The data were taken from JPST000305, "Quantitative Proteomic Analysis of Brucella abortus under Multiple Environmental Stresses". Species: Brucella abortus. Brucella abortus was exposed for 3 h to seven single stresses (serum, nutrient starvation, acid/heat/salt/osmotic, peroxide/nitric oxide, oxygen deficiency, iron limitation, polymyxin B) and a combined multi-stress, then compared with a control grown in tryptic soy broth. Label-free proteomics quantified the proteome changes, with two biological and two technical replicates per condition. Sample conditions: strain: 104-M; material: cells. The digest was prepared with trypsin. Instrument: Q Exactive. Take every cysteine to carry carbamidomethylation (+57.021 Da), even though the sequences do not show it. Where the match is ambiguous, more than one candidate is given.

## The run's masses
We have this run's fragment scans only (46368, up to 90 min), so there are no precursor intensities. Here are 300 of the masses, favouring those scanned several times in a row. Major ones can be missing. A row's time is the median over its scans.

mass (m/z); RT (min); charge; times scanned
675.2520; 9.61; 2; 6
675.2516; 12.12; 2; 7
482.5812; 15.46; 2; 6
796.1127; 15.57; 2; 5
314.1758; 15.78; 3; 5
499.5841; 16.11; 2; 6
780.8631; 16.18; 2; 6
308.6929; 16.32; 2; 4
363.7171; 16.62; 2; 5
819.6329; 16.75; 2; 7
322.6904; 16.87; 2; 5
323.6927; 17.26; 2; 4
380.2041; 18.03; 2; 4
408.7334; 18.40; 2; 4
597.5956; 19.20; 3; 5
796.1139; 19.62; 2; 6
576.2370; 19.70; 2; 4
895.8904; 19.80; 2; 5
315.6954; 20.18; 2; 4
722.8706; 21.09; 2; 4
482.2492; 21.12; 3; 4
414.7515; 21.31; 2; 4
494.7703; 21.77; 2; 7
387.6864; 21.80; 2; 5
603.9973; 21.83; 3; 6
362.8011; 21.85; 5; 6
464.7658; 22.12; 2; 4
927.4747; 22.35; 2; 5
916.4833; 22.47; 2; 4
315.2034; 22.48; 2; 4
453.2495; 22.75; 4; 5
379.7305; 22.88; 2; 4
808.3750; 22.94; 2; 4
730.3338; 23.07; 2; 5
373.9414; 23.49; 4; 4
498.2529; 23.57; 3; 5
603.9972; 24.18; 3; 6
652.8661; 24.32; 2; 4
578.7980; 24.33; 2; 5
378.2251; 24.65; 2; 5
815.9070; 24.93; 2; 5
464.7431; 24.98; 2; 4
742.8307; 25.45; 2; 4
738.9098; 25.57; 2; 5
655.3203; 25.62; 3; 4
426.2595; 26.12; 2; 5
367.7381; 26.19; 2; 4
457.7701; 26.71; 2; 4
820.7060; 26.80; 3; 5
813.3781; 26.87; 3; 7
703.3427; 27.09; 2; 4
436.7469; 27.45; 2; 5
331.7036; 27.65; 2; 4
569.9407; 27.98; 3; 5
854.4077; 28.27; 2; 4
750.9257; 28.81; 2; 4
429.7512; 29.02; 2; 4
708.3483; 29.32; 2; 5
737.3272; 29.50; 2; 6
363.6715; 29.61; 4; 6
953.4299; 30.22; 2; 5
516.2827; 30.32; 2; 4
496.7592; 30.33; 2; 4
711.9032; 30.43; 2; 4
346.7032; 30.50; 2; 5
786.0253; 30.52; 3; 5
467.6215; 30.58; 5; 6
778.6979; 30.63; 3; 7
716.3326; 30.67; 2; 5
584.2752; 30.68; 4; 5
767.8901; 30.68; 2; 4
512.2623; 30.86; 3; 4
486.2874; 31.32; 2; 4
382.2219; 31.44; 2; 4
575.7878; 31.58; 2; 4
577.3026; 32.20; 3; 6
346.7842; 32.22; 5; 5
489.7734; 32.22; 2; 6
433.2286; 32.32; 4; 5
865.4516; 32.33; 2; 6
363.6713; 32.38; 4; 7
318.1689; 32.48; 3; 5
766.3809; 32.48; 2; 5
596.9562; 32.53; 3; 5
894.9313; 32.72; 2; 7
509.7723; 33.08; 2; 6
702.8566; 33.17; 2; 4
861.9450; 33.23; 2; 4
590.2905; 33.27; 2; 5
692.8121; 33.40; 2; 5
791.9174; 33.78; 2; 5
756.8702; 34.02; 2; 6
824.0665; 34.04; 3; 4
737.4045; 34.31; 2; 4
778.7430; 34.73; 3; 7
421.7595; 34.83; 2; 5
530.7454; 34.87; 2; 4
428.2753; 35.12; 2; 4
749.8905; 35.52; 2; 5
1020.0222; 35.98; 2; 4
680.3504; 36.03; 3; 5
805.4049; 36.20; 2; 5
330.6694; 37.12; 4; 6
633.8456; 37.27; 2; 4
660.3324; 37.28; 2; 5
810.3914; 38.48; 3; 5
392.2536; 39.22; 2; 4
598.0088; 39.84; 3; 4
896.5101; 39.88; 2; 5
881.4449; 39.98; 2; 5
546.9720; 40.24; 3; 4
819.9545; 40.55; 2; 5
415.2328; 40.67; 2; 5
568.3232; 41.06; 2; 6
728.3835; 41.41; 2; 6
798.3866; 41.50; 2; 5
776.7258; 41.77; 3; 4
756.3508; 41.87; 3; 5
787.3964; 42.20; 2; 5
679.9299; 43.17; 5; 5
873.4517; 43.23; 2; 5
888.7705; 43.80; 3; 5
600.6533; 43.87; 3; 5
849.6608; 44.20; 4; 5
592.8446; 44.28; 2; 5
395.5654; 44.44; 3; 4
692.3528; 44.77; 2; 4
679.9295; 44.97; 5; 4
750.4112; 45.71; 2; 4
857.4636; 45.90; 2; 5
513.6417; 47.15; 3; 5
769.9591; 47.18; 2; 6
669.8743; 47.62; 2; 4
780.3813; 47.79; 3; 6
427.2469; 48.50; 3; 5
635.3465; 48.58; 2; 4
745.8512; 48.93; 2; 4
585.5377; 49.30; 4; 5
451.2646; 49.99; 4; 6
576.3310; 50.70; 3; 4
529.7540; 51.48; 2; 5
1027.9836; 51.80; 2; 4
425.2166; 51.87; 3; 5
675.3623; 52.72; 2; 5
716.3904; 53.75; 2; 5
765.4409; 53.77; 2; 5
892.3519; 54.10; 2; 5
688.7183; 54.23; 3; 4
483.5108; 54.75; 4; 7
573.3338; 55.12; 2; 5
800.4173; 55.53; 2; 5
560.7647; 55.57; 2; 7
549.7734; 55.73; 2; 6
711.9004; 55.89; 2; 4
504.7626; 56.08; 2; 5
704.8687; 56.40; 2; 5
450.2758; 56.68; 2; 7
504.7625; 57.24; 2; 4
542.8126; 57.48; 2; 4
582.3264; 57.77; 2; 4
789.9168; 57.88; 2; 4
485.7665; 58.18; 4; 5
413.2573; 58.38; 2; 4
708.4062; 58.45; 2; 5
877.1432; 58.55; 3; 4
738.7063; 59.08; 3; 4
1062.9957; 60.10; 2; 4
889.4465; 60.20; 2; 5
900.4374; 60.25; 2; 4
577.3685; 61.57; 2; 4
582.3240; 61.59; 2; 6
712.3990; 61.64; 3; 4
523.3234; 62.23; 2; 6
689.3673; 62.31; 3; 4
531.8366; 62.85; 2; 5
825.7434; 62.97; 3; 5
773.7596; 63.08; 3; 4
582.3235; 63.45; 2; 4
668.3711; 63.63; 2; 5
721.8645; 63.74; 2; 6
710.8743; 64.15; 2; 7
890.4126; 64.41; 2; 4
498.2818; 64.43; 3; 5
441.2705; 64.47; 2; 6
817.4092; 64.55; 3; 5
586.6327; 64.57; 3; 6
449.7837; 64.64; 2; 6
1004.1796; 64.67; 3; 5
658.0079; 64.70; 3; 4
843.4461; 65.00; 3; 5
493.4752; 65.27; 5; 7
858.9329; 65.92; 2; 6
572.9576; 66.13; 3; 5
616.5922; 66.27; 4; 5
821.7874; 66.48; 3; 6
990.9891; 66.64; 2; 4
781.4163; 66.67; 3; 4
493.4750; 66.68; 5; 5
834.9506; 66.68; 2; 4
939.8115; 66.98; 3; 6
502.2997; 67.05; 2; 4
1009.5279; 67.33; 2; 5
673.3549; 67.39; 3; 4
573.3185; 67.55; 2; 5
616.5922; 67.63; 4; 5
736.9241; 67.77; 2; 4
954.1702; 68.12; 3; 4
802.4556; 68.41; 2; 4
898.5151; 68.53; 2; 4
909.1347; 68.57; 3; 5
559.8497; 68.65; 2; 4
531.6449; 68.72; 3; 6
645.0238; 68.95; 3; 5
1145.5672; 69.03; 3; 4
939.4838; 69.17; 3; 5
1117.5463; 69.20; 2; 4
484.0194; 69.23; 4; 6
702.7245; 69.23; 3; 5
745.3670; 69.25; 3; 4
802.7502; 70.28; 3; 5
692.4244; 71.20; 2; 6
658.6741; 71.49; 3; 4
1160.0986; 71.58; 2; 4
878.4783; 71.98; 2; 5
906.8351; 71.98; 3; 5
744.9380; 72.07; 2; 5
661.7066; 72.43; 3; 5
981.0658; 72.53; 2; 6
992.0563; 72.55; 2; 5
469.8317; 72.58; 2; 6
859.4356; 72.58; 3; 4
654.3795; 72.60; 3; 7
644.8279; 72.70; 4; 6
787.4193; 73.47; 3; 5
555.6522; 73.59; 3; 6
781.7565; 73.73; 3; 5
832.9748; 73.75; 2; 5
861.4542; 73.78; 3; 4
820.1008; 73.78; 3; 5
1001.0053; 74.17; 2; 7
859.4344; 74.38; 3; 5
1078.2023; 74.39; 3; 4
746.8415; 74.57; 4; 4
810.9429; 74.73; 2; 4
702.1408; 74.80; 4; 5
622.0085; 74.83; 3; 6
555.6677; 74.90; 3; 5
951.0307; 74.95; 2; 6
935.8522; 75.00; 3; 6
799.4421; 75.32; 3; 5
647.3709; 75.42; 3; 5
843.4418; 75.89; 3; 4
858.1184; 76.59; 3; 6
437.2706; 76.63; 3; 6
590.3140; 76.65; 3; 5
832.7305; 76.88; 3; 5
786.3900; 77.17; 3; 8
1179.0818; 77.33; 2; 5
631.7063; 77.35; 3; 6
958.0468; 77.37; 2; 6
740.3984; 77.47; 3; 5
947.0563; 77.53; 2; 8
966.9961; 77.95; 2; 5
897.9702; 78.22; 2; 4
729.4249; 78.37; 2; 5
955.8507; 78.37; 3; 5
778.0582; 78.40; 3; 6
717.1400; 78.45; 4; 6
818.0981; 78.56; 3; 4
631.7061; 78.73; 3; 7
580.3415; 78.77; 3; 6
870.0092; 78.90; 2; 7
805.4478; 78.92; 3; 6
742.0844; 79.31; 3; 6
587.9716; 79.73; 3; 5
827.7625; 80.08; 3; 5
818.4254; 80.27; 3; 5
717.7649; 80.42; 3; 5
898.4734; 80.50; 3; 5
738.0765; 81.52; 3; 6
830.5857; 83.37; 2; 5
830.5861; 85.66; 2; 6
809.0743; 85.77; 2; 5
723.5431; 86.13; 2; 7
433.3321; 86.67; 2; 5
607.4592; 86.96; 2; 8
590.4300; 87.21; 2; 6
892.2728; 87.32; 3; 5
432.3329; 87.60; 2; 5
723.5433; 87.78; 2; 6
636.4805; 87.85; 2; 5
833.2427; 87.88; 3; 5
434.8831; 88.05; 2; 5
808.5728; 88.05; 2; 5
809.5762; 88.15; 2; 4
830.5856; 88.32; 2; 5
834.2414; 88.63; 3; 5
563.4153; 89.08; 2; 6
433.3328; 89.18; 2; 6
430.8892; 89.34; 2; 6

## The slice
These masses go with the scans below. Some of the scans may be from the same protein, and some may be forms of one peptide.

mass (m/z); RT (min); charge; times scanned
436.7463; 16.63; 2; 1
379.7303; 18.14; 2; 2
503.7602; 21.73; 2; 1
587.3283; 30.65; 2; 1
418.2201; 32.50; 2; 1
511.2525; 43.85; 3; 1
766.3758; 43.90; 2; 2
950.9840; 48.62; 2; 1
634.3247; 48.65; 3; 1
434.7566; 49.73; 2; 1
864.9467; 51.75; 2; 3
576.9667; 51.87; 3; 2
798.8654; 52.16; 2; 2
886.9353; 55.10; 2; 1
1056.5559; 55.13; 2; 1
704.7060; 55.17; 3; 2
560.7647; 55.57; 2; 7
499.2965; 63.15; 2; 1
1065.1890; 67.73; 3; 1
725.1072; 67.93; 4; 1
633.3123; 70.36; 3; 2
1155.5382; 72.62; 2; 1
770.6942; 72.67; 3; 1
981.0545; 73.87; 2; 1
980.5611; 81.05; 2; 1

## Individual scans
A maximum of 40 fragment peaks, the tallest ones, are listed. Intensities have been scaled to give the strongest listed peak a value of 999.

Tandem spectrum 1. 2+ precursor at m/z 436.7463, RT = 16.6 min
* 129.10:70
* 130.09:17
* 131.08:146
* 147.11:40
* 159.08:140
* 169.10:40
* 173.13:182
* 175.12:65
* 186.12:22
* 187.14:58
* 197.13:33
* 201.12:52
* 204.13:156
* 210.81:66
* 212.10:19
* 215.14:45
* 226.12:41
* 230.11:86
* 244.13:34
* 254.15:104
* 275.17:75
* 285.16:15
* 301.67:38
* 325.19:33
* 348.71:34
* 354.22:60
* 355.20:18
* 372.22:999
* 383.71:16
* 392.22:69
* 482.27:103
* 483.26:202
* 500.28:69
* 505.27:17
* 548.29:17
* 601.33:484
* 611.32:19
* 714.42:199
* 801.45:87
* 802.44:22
Best candidate: ASLTQPAGK
Chance of being right: 99%
Source protein: Hypothetical disulfide bond formation protein B (BruAb1_1630, Q57BN4)
Fragment assignments: {"147.11": "y_1", "204.13": "y_2", "275.17": "y_3", "372.22": "y_4", "500.28": "y_5", "601.33": "y_6", "714.42": "y_7", "801.45": "y_8", "159.08": "b_2", "129.10": "y_1-H2O", "130.09": "y_1-NH3", "186.12": "y_2-H2O", "354.22": "y_4-H2O", "348.71": "y_7-H2O++", "392.22": "y_8-H2O++", "254.15": "b_3-H2O", "355.20": "b_4-H2O", "483.26": "b_5-H2O", "131.08": "a_2", "169.10": "int PA", "173.13": "int SL-CO", "187.14": "int LT-CO", "197.13": "int LT-H2O", "201.12": "int SL", "212.10": "int TQ-H2O", "215.14": "int LT", "226.12": "int QP", "230.11": "int TQ"}

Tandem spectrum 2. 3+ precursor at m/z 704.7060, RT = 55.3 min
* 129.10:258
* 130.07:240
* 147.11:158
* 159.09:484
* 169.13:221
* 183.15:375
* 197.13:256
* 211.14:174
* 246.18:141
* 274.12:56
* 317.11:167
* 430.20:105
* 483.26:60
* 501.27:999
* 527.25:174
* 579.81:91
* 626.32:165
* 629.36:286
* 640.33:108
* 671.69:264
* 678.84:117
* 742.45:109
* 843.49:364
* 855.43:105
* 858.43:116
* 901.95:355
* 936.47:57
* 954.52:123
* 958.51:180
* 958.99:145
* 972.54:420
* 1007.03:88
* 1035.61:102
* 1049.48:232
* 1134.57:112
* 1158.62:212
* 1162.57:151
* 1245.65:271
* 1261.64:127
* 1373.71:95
Best candidate: VPLSNDIQSWETLKPQEK
Chance of being right: 99%
Source protein: Ribonucleoside-diphosphate reductase subunit beta (nrdF, Q577C9)
Fragment assignments: {"147.11": "y_1", "501.27": "y_4", "629.36": "y_5", "742.45": "y_6", "843.49": "y_7", "972.54": "y_8", "1158.62": "y_9", "579.81": "y_9++", "1245.65": "y_10", "1373.71": "y_11", "858.43": "y_14++", "901.95": "y_15++", "1007.03": "y_17++", "671.69": "y_17+++", "197.13": "b_2", "626.32": "b_6", "129.10": "y_1-H2O", "483.26": "y_4-H2O", "678.84": "y_11-NH3++", "936.47": "b_9-H2O", "169.13": "a_2", "183.15": "int PL-CO", "211.14": "int PL", "274.12": "int SW", "317.11": "int SND", "430.20": "int LSND", "527.25": "int PLSND", "640.33": "int PLSNDI", "159.09": "imm W"}

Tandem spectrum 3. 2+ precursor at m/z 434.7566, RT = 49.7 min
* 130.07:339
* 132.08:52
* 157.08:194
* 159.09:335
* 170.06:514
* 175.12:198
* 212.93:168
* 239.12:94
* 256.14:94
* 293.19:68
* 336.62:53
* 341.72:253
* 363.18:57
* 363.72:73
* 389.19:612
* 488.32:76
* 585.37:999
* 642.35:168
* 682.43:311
Best candidate: WPPVLTR
Chance of being right: 99%
Source protein: Hypothetical disulfide bond formation protein B (BruAb1_1630, Q57BN4)
Fragment assignments: {"175.12": "y_1", "488.32": "y_4", "585.37": "y_5", "293.19": "y_5++", "682.43": "y_6", "341.72": "y_6++", "363.18": "b_3-H2O", "256.14": "a_2", "159.09": "imm W"}

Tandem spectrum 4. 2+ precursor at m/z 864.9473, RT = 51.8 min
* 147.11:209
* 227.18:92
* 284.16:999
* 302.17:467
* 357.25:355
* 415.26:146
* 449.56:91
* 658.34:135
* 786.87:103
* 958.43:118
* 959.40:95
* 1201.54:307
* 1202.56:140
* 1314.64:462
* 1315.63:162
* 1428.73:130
Best candidate: STLILDQYHADDPLK
Chance of being right: 90%
Source protein: Ribonucleoside-diphosphate reductase subunit beta (nrdF, Q577C9)
Fragment assignments: {"147.11": "y_1", "357.25": "y_3", "658.34": "y_6", "1201.54": "y_10", "1314.64": "y_11", "302.17": "b_3", "415.26": "b_4", "284.16": "b_3-H2O", "227.18": "int LI"}

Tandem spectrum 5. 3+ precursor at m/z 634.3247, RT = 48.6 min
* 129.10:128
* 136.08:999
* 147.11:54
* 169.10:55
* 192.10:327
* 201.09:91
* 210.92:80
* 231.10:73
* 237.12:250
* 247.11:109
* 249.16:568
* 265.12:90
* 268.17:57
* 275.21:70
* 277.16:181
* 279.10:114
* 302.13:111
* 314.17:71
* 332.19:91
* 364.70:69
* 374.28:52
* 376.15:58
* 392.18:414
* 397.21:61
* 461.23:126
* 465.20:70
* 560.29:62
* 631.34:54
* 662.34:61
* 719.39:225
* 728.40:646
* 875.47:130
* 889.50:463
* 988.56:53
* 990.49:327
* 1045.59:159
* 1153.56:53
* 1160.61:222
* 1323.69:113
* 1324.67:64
Best candidate: YTEALYDGVGLTEDVKK
Chance of being right: 99%
Source protein: Ribonucleoside-diphosphate reductase subunit beta (nrdF, Q577C9)
Fragment assignments: {"147.11": "y_1", "275.21": "y_2", "374.28": "y_3", "719.39": "y_6", "889.50": "y_8", "988.56": "y_9", "1045.59": "y_10", "1160.61": "y_11", "1323.69": "y_12", "662.34": "y_12++", "265.12": "b_2", "465.20": "b_4", "129.10": "y_1-H2O", "247.11": "b_2-H2O", "376.15": "b_3-H2O", "237.12": "a_2", "201.09": "int EA", "231.10": "int TE", "279.10": "int YD", "302.13": "int TEA", "314.17": "int EAL", "136.08": "imm Y"}
Likely also present: LYDFPAVEQGK, 2+, precursor 633.82. Ions: b_2 277.16, y_3 332.19, b_3 392.18, y_4 461.23, y_7 728.40, y_8 875.47, y_9 990.49, y_10 1153.56

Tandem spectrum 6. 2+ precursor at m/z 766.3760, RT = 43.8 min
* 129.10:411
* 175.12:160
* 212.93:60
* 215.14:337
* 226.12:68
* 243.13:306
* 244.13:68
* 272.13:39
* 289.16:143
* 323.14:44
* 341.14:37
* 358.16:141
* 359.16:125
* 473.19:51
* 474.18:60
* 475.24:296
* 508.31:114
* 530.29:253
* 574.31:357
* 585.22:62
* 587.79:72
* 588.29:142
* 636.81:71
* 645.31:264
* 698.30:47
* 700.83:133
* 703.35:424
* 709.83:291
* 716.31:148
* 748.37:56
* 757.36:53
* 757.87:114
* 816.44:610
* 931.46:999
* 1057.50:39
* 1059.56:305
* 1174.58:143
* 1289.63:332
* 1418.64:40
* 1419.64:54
Best candidate: IEDDKDLEVWNR
Chance of being right: 99%
Source protein: Ribonucleoside-diphosphate reductase subunit beta (nrdF, Q577C9)
Fragment assignments: {"175.12": "y_1", "289.16": "y_2", "475.24": "y_3", "574.31": "y_4", "703.35": "y_5", "816.44": "y_6", "931.46": "y_7", "1059.56": "y_8", "530.29": "y_8++", "1174.58": "y_9", "587.79": "y_9++", "1289.63": "y_10", "645.31": "y_10++", "1418.64": "y_11", "709.83": "y_11++", "243.13": "b_2", "358.16": "b_3", "473.19": "b_4", "716.31": "b_6", "1057.50": "b_9", "272.13": "y_2-NH3", "700.83": "y_11-H2O++", "698.30": "b_6-H2O", "215.14": "a_2", "757.36": "p-H2O++", "757.87": "p-NH3++", "244.13": "int DK", "359.16": "int DDK", "474.18": "int DDKD", "1419.64": "y_11 isotope"}

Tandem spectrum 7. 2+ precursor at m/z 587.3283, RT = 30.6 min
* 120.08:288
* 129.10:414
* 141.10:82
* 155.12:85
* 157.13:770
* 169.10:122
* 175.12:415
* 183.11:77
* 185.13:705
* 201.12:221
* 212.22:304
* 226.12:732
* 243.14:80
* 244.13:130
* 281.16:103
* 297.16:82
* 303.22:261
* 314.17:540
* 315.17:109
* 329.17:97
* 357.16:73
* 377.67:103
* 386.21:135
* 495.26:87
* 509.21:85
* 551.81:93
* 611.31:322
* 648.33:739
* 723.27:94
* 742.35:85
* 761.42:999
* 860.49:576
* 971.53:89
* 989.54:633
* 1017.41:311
Best candidate: ALEVLSEEKR
Chance of being right: 99%
Source protein: Ribonucleoside-diphosphate reductase subunit beta (nrdF, Q577C9)
Fragment assignments: {"175.12": "y_1", "303.22": "y_2", "648.33": "y_5", "761.42": "y_6", "860.49": "y_7", "989.54": "y_8", "551.81": "y_9++", "185.13": "b_2", "314.17": "b_3", "157.13": "a_2", "183.11": "int LS-H2O", "201.12": "int LS"}

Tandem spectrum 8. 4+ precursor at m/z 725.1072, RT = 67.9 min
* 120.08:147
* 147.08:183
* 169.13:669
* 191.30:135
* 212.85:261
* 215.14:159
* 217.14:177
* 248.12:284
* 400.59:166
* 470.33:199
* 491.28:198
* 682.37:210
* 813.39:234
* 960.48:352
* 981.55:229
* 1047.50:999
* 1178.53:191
Best candidate: LMDDALTPHEEAVLSNISFMEAVHAR selected as M+1
Chance of being right: 60%
Not ruled out: anything else (prob. 40%)
Source protein: Ribonucleoside-diphosphate reductase subunit beta (nrdF, Q577C9), if the peptide is right
Fragment assignments: {"682.37": "y_6", "813.39": "y_7", "960.48": "y_8", "1047.50": "y_9", "217.14": "a_2", "215.14": "int LT", "120.08": "imm F"}

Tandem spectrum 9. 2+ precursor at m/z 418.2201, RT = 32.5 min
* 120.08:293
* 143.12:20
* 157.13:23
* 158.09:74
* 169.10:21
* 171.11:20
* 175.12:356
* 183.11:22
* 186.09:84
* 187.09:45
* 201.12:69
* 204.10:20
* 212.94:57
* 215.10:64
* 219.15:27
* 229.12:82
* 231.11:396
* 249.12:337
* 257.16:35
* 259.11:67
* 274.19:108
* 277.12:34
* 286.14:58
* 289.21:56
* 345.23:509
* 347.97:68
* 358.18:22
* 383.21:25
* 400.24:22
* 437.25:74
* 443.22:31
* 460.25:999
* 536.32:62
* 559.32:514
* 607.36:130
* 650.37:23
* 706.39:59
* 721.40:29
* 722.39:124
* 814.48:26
Best candidate: EFVDAVR
Chance of being right: 99%
Source protein: Transcriptional regulator, Cro/CI family (BruAb1_0743, Q57E17)
Fragment assignments: {"175.12": "y_1", "274.19": "y_2", "345.23": "y_3", "460.25": "y_4", "559.32": "y_5", "706.39": "y_6", "277.12": "b_2", "158.09": "y_1-NH3", "257.16": "y_2-NH3", "443.22": "y_4-NH3", "259.11": "b_2-H2O", "358.18": "b_3-H2O", "249.12": "a_2", "143.12": "int AV-CO", "171.11": "int AV", "215.10": "int VD", "286.14": "int VDA", "120.08": "imm F"}
Likely also present: LDAVVYR, 2+, precursor 418.24. Ions: b_2 229.12, y_3 437.25, y_4 536.32, y_5 607.36, y_6 722.39

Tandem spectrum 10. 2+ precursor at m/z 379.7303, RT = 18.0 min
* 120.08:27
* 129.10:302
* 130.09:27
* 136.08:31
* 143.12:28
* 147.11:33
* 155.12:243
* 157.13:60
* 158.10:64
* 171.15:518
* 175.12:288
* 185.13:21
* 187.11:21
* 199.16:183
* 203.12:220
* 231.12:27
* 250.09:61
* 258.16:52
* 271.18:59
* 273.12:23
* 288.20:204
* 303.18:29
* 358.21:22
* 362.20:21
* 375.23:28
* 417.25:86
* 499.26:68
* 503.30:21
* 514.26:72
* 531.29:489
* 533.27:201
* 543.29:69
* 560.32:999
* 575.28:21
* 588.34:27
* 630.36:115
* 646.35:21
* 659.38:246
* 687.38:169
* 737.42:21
Best candidate: VVGQSLR
Chance of being right: 99%
Source protein: Transcriptional regulator, Cro/CI family (BruAb1_0743, Q57E17)
Fragment assignments: {"175.12": "y_1", "288.20": "y_2", "375.23": "y_3", "503.30": "y_4", "560.32": "y_5", "659.38": "y_6", "158.10": "y_1-NH3", "271.18": "y_2-NH3", "358.21": "y_3-NH3", "543.29": "y_5-NH3", "171.15": "a_2", "273.12": "int GQS"}

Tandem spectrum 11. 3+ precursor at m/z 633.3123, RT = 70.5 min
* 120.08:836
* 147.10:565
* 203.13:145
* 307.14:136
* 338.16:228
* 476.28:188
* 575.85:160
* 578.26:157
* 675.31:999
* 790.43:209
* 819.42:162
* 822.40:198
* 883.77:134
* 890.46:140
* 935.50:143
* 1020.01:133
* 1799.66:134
Best candidate: ALMNLGYEALFPAEACK
Chance of being right: 90%
Source protein: Ribonucleoside-diphosphate reductase subunit beta (nrdF, Q577C9)
Fragment assignments: {"307.14": "y_2", "578.26": "y_5", "675.31": "y_6", "338.16": "y_6++", "120.08": "imm F"}

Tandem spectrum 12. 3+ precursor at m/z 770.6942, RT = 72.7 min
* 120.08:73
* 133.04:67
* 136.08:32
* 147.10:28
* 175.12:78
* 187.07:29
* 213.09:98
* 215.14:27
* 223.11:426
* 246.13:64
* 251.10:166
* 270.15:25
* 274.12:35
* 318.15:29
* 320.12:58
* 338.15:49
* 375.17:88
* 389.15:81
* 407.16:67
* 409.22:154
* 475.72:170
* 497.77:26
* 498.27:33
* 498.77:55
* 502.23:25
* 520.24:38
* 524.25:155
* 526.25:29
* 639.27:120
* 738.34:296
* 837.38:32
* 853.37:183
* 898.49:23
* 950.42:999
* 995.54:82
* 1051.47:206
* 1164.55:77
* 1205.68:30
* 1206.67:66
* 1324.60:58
Best candidate: SYSSIFSTLCLTPDVDDAYR
Chance of being right: 99%
Source protein: Ribonucleoside-diphosphate reductase subunit beta (nrdF, Q577C9)
Fragment assignments: {"175.12": "y_1", "409.22": "y_3", "524.25": "y_4", "639.27": "y_5", "738.34": "y_6", "853.37": "y_7", "950.42": "y_8", "475.72": "y_8++", "1051.47": "y_9", "526.25": "y_9++", "1164.55": "y_10", "1324.60": "y_11", "251.10": "b_2", "320.12": "b_3-H2O", "407.16": "b_4-H2O", "520.24": "b_5-H2O", "223.11": "a_2", "187.07": "int DA", "213.09": "int PD", "215.14": "int TL", "246.13": "int LC-CO", "274.12": "int LC", "375.17": "int TLC", "120.08": "imm F", "133.04": "imm C(cam)", "136.08": "imm Y"}

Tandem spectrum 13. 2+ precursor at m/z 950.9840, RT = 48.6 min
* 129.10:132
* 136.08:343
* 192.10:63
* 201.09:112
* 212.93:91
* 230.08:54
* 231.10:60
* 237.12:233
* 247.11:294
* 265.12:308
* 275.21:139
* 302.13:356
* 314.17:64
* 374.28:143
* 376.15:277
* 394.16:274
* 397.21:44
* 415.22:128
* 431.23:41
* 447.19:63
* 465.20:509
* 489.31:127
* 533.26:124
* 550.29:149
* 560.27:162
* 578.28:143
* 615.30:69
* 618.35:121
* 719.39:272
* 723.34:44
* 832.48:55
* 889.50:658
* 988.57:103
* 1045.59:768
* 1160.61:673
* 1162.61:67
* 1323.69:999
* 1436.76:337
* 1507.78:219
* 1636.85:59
The same neutral mass as scan 5, at another charge and at about the same time. Recurring here: that scan's y_2, y_3, y_6, y_8, y_9, y_10, y_11 and y_12.
Best candidate: YTEALYDGVGLTEDVKK
Chance of being right: 99%
Source protein: Ribonucleoside-diphosphate reductase subunit beta (nrdF, Q577C9)
Fragment assignments: {"275.21": "y_2", "374.28": "y_3", "489.31": "y_4", "618.35": "y_5", "719.39": "y_6", "832.48": "y_7", "889.50": "y_8", "988.57": "y_9", "1045.59": "y_10", "1160.61": "y_11", "1323.69": "y_12", "1436.76": "y_13", "1636.85": "y_15", "265.12": "b_2", "394.16": "b_3", "465.20": "b_4", "578.28": "b_5", "129.10": "y_1-H2O", "247.11": "b_2-H2O", "376.15": "b_3-H2O", "447.19": "b_4-H2O", "560.27": "b_5-H2O", "723.34": "b_6-H2O", "237.12": "a_2", "550.29": "a_5", "201.09": "int EA", "231.10": "int TE", "302.13": "int TEA", "314.17": "int EAL", "415.22": "int TEAL", "136.08": "imm Y"}

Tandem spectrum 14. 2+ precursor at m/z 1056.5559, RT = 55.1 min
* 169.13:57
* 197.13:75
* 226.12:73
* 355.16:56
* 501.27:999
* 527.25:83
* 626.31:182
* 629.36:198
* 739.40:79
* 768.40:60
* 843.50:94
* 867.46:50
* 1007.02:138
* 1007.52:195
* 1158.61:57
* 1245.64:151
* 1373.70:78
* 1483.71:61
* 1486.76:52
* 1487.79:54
Same neutral mass as scan 2, at another charge and at about the same time. The peaks in common include that scan's b_6, y_4, y_5, y_7, y_9, y_10, y_11 and y_17++.
Best candidate: VPLSNDIQSWETLKPQEK
Chance of being right: 99%
Source protein: Ribonucleoside-diphosphate reductase subunit beta (nrdF, Q577C9)
Fragment assignments: {"501.27": "y_4", "629.36": "y_5", "843.50": "y_7", "1158.61": "y_9", "1245.64": "y_10", "1373.70": "y_11", "1486.76": "y_12", "1007.02": "y_17++", "197.13": "b_2", "626.31": "b_6", "739.40": "b_7", "867.46": "b_8", "1483.71": "b_13", "169.13": "a_2", "226.12": "int PQ", "355.16": "int PQE", "527.25": "int PLSND", "1007.52": "y_17++ isotope"}

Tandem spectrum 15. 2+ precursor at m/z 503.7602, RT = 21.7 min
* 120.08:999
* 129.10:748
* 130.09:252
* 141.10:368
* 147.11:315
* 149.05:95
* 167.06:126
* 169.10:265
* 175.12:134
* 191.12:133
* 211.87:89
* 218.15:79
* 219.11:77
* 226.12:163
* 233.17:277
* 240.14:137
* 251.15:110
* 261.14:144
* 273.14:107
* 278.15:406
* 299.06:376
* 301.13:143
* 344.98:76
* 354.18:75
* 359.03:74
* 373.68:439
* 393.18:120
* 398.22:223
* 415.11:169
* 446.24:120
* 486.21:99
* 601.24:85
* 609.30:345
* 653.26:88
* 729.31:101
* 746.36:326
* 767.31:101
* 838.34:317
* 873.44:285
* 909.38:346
Best candidate: FLHYNANK
Chance of being right: 99%
Source protein: Ribonucleoside-diphosphate reductase subunit beta (nrdF, Q577C9)
Fragment assignments: {"147.11": "y_1", "446.24": "y_4", "609.30": "y_5", "398.22": "b_3", "746.36": "b_6", "373.68": "b_6++", "129.10": "y_1-H2O", "233.17": "a_2", "120.08": "imm F"}

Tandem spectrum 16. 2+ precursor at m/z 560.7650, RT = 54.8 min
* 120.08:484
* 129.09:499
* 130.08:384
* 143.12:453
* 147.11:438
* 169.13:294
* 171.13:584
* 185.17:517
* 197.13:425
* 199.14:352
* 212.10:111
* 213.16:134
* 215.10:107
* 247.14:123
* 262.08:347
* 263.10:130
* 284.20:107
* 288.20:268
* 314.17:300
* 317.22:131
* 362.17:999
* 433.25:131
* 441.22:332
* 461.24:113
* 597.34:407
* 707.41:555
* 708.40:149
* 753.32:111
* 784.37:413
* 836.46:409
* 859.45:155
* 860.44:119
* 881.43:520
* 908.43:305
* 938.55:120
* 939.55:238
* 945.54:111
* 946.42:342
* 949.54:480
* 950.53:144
Best candidate: unknown

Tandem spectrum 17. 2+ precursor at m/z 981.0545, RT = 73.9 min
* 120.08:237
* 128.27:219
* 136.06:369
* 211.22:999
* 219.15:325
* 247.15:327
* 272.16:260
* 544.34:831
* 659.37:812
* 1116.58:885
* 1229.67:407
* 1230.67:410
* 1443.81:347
Best candidate: VFTGLTLLDTIQN[Deamidated]AVGAVK
Chance of being right: 90%
Source protein: Ribonucleoside-diphosphate reductase subunit beta (nrdF, Q577C9)
Fragment assignments: {"544.34": "y_6", "659.37": "y_7", "1116.58": "y_11", "1229.67": "y_12", "1443.81": "y_14", "247.15": "b_2", "219.15": "a_2", "272.16": "int TGL", "120.08": "imm F", "1230.67": "y_12 isotope"}

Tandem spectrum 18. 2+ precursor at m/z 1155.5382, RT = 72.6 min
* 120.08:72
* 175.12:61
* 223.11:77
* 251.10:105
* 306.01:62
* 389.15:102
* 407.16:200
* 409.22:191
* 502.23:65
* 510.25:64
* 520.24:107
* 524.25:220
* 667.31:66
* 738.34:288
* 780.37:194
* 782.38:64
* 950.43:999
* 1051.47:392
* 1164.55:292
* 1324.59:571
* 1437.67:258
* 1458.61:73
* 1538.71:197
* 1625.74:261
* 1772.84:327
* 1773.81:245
Same neutral mass as scan 12, at another charge and at about the same time. The peaks in common include scan 12's y_1, y_3, y_4, y_6, y_8, y_9, y_10 and y_11.
Best candidate: SYSSIFSTLCLTPDVDDAYR
Chance of being right: 99%
Source protein: Ribonucleoside-diphosphate reductase subunit beta (nrdF, Q577C9)
Fragment assignments: {"175.12": "y_1", "409.22": "y_3", "524.25": "y_4", "738.34": "y_6", "950.43": "y_8", "1051.47": "y_9", "1164.55": "y_10", "1324.59": "y_11", "1437.67": "y_12", "1538.71": "y_13", "1625.74": "y_14", "1772.84": "y_15", "251.10": "b_2", "407.16": "b_4-H2O", "520.24": "b_5-H2O", "667.31": "b_6-H2O", "223.11": "a_2", "120.08": "imm F"}

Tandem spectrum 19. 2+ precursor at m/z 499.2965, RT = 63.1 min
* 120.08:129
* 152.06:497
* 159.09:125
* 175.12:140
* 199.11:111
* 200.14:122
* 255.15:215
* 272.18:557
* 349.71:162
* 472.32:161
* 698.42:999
Best candidate: WLPELLAR
Chance of being right: 75%
Not ruled out: anything else (prob. 25%)
Source protein: Uncharacterized protein (BruAb2_0134, Q579V4), if the peptide is right
Fragment assignments: {"175.12": "y_1", "472.32": "y_4", "698.42": "y_6", "349.71": "y_6++", "272.18": "a_2", "159.09": "imm W"}

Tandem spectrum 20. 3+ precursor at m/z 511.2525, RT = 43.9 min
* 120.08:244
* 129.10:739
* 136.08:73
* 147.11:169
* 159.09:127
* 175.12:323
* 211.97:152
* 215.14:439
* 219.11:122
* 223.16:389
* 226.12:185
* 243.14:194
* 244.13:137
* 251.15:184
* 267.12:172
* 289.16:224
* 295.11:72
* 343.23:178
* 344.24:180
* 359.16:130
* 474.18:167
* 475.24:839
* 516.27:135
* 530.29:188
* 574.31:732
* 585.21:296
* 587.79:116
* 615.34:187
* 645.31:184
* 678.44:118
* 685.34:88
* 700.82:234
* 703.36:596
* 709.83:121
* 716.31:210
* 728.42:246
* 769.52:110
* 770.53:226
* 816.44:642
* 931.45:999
The same neutral mass as scan 6, in a different charge state and at about the same time. Recurring here: that scan's y_4, y_5, y_6, y_7, y_8++, y_9++, y_10++ and y_11++.
Best candidate: IEDDKDLEVWNR
Chance of being right: 99%
Source protein: Ribonucleoside-diphosphate reductase subunit beta (nrdF, Q577C9)
Fragment assignments: {"175.12": "y_1", "289.16": "y_2", "475.24": "y_3", "574.31": "y_4", "703.36": "y_5", "816.44": "y_6", "931.45": "y_7", "530.29": "y_8++", "587.79": "y_9++", "645.31": "y_10++", "709.83": "y_11++", "243.14": "b_2", "716.31": "b_6", "685.34": "y_5-H2O", "700.82": "y_11-H2O++", "215.14": "a_2", "244.13": "int DK", "359.16": "int DDK", "474.18": "int DDKD", "159.09": "imm W"}

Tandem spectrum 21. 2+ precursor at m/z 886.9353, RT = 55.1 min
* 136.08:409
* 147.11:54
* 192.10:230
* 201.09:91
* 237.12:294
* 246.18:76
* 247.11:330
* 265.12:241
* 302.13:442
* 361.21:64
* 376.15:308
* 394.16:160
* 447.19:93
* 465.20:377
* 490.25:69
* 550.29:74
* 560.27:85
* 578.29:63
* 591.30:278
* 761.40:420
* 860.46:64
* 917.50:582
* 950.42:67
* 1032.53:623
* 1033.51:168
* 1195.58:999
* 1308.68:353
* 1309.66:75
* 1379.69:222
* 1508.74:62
Relative to scan 5, this peptide measures about 128.10 Da lighter. The peaks in common include that scan's b_2, b_4 and y_1. Shifted by that mass: scan 5's y_3 to 246.18 (y_2 here), y_6 to 591.30 (y_5 here), y_8 to 761.40 (y_7 here), y_9 to 860.46 (y_8 here), y_10 to 917.50 (y_9 here).
Best candidate: YTEALYDGVGLTEDVK
Chance of being right: 99%
Source protein: Ribonucleoside-diphosphate reductase subunit beta (nrdF, Q577C9)
Fragment assignments: {"147.11": "y_1", "246.18": "y_2", "361.21": "y_3", "490.25": "y_4", "591.30": "y_5", "761.40": "y_7", "860.46": "y_8", "917.50": "y_9", "1032.53": "y_10", "1195.58": "y_11", "1308.68": "y_12", "1379.69": "y_13", "1508.74": "y_14", "265.12": "b_2", "394.16": "b_3", "465.20": "b_4", "578.29": "b_5", "247.11": "b_2-H2O", "376.15": "b_3-H2O", "447.19": "b_4-H2O", "560.27": "b_5-H2O", "237.12": "a_2", "550.29": "a_5", "201.09": "int EA", "302.13": "int TEA", "136.08": "imm Y"}

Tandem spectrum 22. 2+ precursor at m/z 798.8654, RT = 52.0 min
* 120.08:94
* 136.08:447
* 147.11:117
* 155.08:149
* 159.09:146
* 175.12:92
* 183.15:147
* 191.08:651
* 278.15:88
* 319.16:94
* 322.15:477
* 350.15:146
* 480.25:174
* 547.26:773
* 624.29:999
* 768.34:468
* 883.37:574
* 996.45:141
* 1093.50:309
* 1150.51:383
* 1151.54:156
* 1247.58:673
Best candidate: YWPGPIDCSAATMK
Chance of being right: 99%
Source protein: Hypothetical disulfide bond formation protein B (BruAb1_1630, Q57BN4)
Fragment assignments: {"147.11": "y_1", "278.15": "y_2", "768.34": "y_7", "883.37": "y_8", "996.45": "y_9", "1093.50": "y_10", "547.26": "y_10++", "1150.51": "y_11", "1247.58": "y_12", "624.29": "y_12++", "350.15": "b_2", "322.15": "a_2", "155.08": "int PG", "480.25": "int PGPID", "136.08": "imm Y", "159.09": "imm W"}

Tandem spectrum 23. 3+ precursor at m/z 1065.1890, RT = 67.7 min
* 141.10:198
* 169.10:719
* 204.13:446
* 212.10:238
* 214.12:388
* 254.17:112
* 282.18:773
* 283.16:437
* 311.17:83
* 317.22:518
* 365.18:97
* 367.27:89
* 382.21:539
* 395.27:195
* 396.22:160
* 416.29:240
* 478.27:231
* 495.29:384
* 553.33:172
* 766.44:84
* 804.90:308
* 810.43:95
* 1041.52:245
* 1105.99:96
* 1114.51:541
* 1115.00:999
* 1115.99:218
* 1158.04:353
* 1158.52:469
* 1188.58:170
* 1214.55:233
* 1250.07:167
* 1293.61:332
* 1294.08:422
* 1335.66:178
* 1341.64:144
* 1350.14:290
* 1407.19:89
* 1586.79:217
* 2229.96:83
Best candidate: VNPAILSALSPNADENHDFFSGSGSSYVIGK
Chance of being right: 99%
Source protein: Ribonucleoside-diphosphate reductase subunit beta (nrdF, Q577C9)
Fragment assignments: {"204.13": "y_2", "317.22": "y_3", "416.29": "y_4", "810.43": "y_8", "1041.52": "y_11", "1188.58": "y_12", "1335.66": "y_13", "1114.51": "y_21++", "1158.04": "y_22++", "1214.55": "y_23++", "1250.07": "y_24++", "1293.61": "y_25++", "1350.14": "y_26++", "214.12": "b_2", "311.17": "b_3", "382.21": "b_4", "495.29": "b_5", "766.44": "b_8", "1105.99": "y_21-NH3++", "1341.64": "y_26-NH3++", "365.18": "b_4-NH3", "478.27": "b_5-NH3", "141.10": "int PA-CO", "169.10": "int PA", "212.10": "int NP", "282.18": "int PAI", "395.27": "int PAIL", "396.22": "int NPAI", "553.33": "int PAILSA"}

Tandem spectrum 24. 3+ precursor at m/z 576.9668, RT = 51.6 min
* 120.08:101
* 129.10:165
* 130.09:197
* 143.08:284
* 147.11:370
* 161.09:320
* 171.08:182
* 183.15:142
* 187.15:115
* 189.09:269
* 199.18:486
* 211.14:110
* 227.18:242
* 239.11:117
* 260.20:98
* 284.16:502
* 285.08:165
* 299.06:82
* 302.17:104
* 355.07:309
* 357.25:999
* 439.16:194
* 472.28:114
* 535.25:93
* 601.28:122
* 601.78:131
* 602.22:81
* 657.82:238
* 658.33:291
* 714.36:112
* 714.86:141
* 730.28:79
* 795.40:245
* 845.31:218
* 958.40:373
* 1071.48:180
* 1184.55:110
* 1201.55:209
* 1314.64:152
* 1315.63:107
Same neutral mass as scan 4, at another charge and at about the same time. The peaks in common include scan 4's b_3, y_1, y_3, y_10 and y_11.
Best candidate: STLILDQYHADDPLK
Chance of being right: 99%
Source protein: Ribonucleoside-diphosphate reductase subunit beta (nrdF, Q577C9)
Fragment assignments: {"147.11": "y_1", "260.20": "y_2", "357.25": "y_3", "472.28": "y_4", "795.40": "y_7", "1201.55": "y_10", "601.28": "y_10++", "1314.64": "y_11", "657.82": "y_11++", "714.36": "y_12++", "189.09": "b_2", "302.17": "b_3", "129.10": "y_1-H2O", "130.09": "y_1-NH3", "535.25": "y_9-NH3++", "171.08": "b_2-H2O", "284.16": "b_3-H2O", "161.09": "a_2", "183.15": "int PL-CO", "199.18": "int LI-CO", "211.14": "int PL", "227.18": "int LI", "439.16": "int HADD", "601.78": "y_10++ isotope", "714.86": "y_12++ isotope"}

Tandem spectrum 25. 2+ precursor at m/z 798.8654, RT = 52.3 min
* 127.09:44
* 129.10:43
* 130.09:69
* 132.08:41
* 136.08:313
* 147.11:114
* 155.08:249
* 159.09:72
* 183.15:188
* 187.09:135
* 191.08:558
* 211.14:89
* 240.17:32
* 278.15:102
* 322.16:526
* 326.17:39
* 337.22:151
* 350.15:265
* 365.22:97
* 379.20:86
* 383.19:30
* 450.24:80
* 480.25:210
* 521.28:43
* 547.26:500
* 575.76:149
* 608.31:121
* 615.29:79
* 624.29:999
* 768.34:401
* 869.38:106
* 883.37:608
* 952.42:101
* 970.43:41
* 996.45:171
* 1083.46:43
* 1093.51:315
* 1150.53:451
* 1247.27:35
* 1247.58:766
The same precursor as scan 22 and at about the same time. Recurring here: that scan's y_7, y_8, y_9, y_10, y_10++, y_11, y_12 and y_12++.
Best candidate: YWPGPIDCSAATMK
Chance of being right: 99%
Source protein: Hypothetical disulfide bond formation protein B (BruAb1_1630, Q57BN4)
Fragment assignments: {"147.11": "y_1", "278.15": "y_2", "379.20": "y_3", "450.24": "y_4", "521.28": "y_5", "608.31": "y_6", "768.34": "y_7", "883.37": "y_8", "996.45": "y_9", "1093.51": "y_10", "547.26": "y_10++", "1150.53": "y_11", "575.76": "y_11++", "1247.58": "y_12", "624.29": "y_12++", "350.15": "b_2", "129.10": "y_1-H2O", "130.09": "y_1-NH3", "615.29": "y_12-H2O++", "322.16": "a_2", "127.09": "int PG-CO", "155.08": "int PG", "326.17": "int PID", "365.22": "int PGPI", "383.19": "int GPID", "480.25": "int PGPID", "136.08": "imm Y", "159.09": "imm W"}

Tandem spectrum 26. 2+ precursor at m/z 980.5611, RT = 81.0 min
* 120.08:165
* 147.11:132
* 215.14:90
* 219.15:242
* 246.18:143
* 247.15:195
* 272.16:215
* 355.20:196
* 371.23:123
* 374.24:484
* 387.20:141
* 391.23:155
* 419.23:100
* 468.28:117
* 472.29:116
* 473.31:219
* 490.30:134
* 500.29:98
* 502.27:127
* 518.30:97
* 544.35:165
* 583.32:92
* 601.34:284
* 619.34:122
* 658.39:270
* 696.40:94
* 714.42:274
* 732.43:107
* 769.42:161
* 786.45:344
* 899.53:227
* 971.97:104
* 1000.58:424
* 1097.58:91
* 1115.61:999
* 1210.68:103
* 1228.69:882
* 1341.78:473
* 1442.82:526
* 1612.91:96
Compared with scan 17, this peptide measures about 0.99 Da lighter. The peaks in common include that scan's b_2 and y_6. Moved by the same mass: that scan's y_7 to 658.39, y_11 to 1115.61, y_12 to 1228.69, y_14 to 1442.82.
Best candidate: VFTGLTLLDTIQNAVGAVK
Chance of being right: 99%
Source protein: Ribonucleoside-diphosphate reductase subunit beta (nrdF, Q577C9)
Fragment assignments: {"147.11": "y_1", "246.18": "y_2", "374.24": "y_4", "473.31": "y_5", "544.35": "y_6", "658.39": "y_7", "786.45": "y_8", "899.53": "y_9", "1000.58": "y_10", "1115.61": "y_11", "1228.69": "y_12", "1341.78": "y_13", "1442.82": "y_14", "1612.91": "y_16", "247.15": "b_2", "518.30": "b_5", "619.34": "b_6", "732.43": "b_7", "769.42": "y_8-NH3", "1097.58": "y_11-H2O", "1210.68": "y_12-H2O", "387.20": "b_4-H2O", "500.29": "b_5-H2O", "601.34": "b_6-H2O", "714.42": "b_7-H2O", "219.15": "a_2", "490.30": "a_5", "215.14": "int LT", "272.16": "int TGL", "419.23": "int FTGL", "120.08": "imm F"}

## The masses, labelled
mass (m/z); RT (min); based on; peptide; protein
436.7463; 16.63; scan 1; ASLTQPAGK; Hypothetical disulfide bond formation protein B (Q57BN4)
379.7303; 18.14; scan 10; VVGQSLR; Transcriptional regulator, Cro/CI family (Q57E17)
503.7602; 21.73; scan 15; FLHYNANK; nrdF
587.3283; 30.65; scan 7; ALEVLSEEKR; nrdF
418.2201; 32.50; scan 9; EFVDAVR; Transcriptional regulator, Cro/CI family (Q57E17)
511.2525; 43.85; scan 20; IEDDKDLEVWNR; nrdF
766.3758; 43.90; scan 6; IEDDKDLEVWNR; nrdF
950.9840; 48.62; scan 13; YTEALYDGVGLTEDVKK; nrdF
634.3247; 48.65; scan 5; YTEALYDGVGLTEDVKK; nrdF
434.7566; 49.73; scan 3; WPPVLTR; Hypothetical disulfide bond formation protein B (Q57BN4)
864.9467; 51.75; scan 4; STLILDQYHADDPLK; nrdF
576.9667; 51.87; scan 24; STLILDQYHADDPLK; nrdF
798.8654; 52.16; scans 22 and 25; YWPGPIDCSAATMK; Hypothetical disulfide bond formation protein B (Q57BN4)
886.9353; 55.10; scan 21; YTEALYDGVGLTEDVK; nrdF
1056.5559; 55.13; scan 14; VPLSNDIQSWETLKPQEK; nrdF
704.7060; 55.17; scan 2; VPLSNDIQSWETLKPQEK; nrdF
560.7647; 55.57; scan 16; not assigned; -
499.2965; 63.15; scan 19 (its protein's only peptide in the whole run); WLPELLAR (uncertain); Uncharacterized protein (Q579V4), if the peptide is right (rests on one peptide)
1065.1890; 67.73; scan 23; VNPAILSALSPNADENHDFFSGSGSSYVIGK; nrdF
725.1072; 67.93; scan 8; LMDDALTPHEEAVLSNISFMEAVHAR selected as M+1 (uncertain); nrdF, if the peptide is right
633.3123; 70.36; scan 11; ALMNLGYEALFPAEACK; nrdF
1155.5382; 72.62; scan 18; SYSSIFSTLCLTPDVDDAYR; nrdF
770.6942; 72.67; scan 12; SYSSIFSTLCLTPDVDDAYR; nrdF
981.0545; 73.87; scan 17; VFTGLTLLDTIQN[Deamidated]AVGAVK; nrdF
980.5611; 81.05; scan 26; VFTGLTLLDTIQNAVGAVK; nrdF

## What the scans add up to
- Scans 1, 3, 22 and 25: 3 peptides of Hypothetical disulfide bond formation protein B (BruAb1_1630, Q57BN4). These scans cover residues 2-10, 70-76 and 103-116 of its 172 residues.
- Scans 2, 4, 5, 6, 7, 11, 12, 13, 14, 15, 17, 18, 20, 21, 23, 24 and 26: 11 peptides of Ribonucleoside-diphosphate reductase subunit beta (nrdF, Q577C9). These scans cover residues 24-35, 46-63, 69-87, 114-133, 145-159, 216-225 and 246-318 of its 329 residues. Scan 8 may belong here too.
- Scans 9 and 10: 2 peptides of Transcriptional regulator, Cro/CI family (BruAb1_0743, Q57E17). These scans cover residues 6-12 and 21-27 of its 264 residues.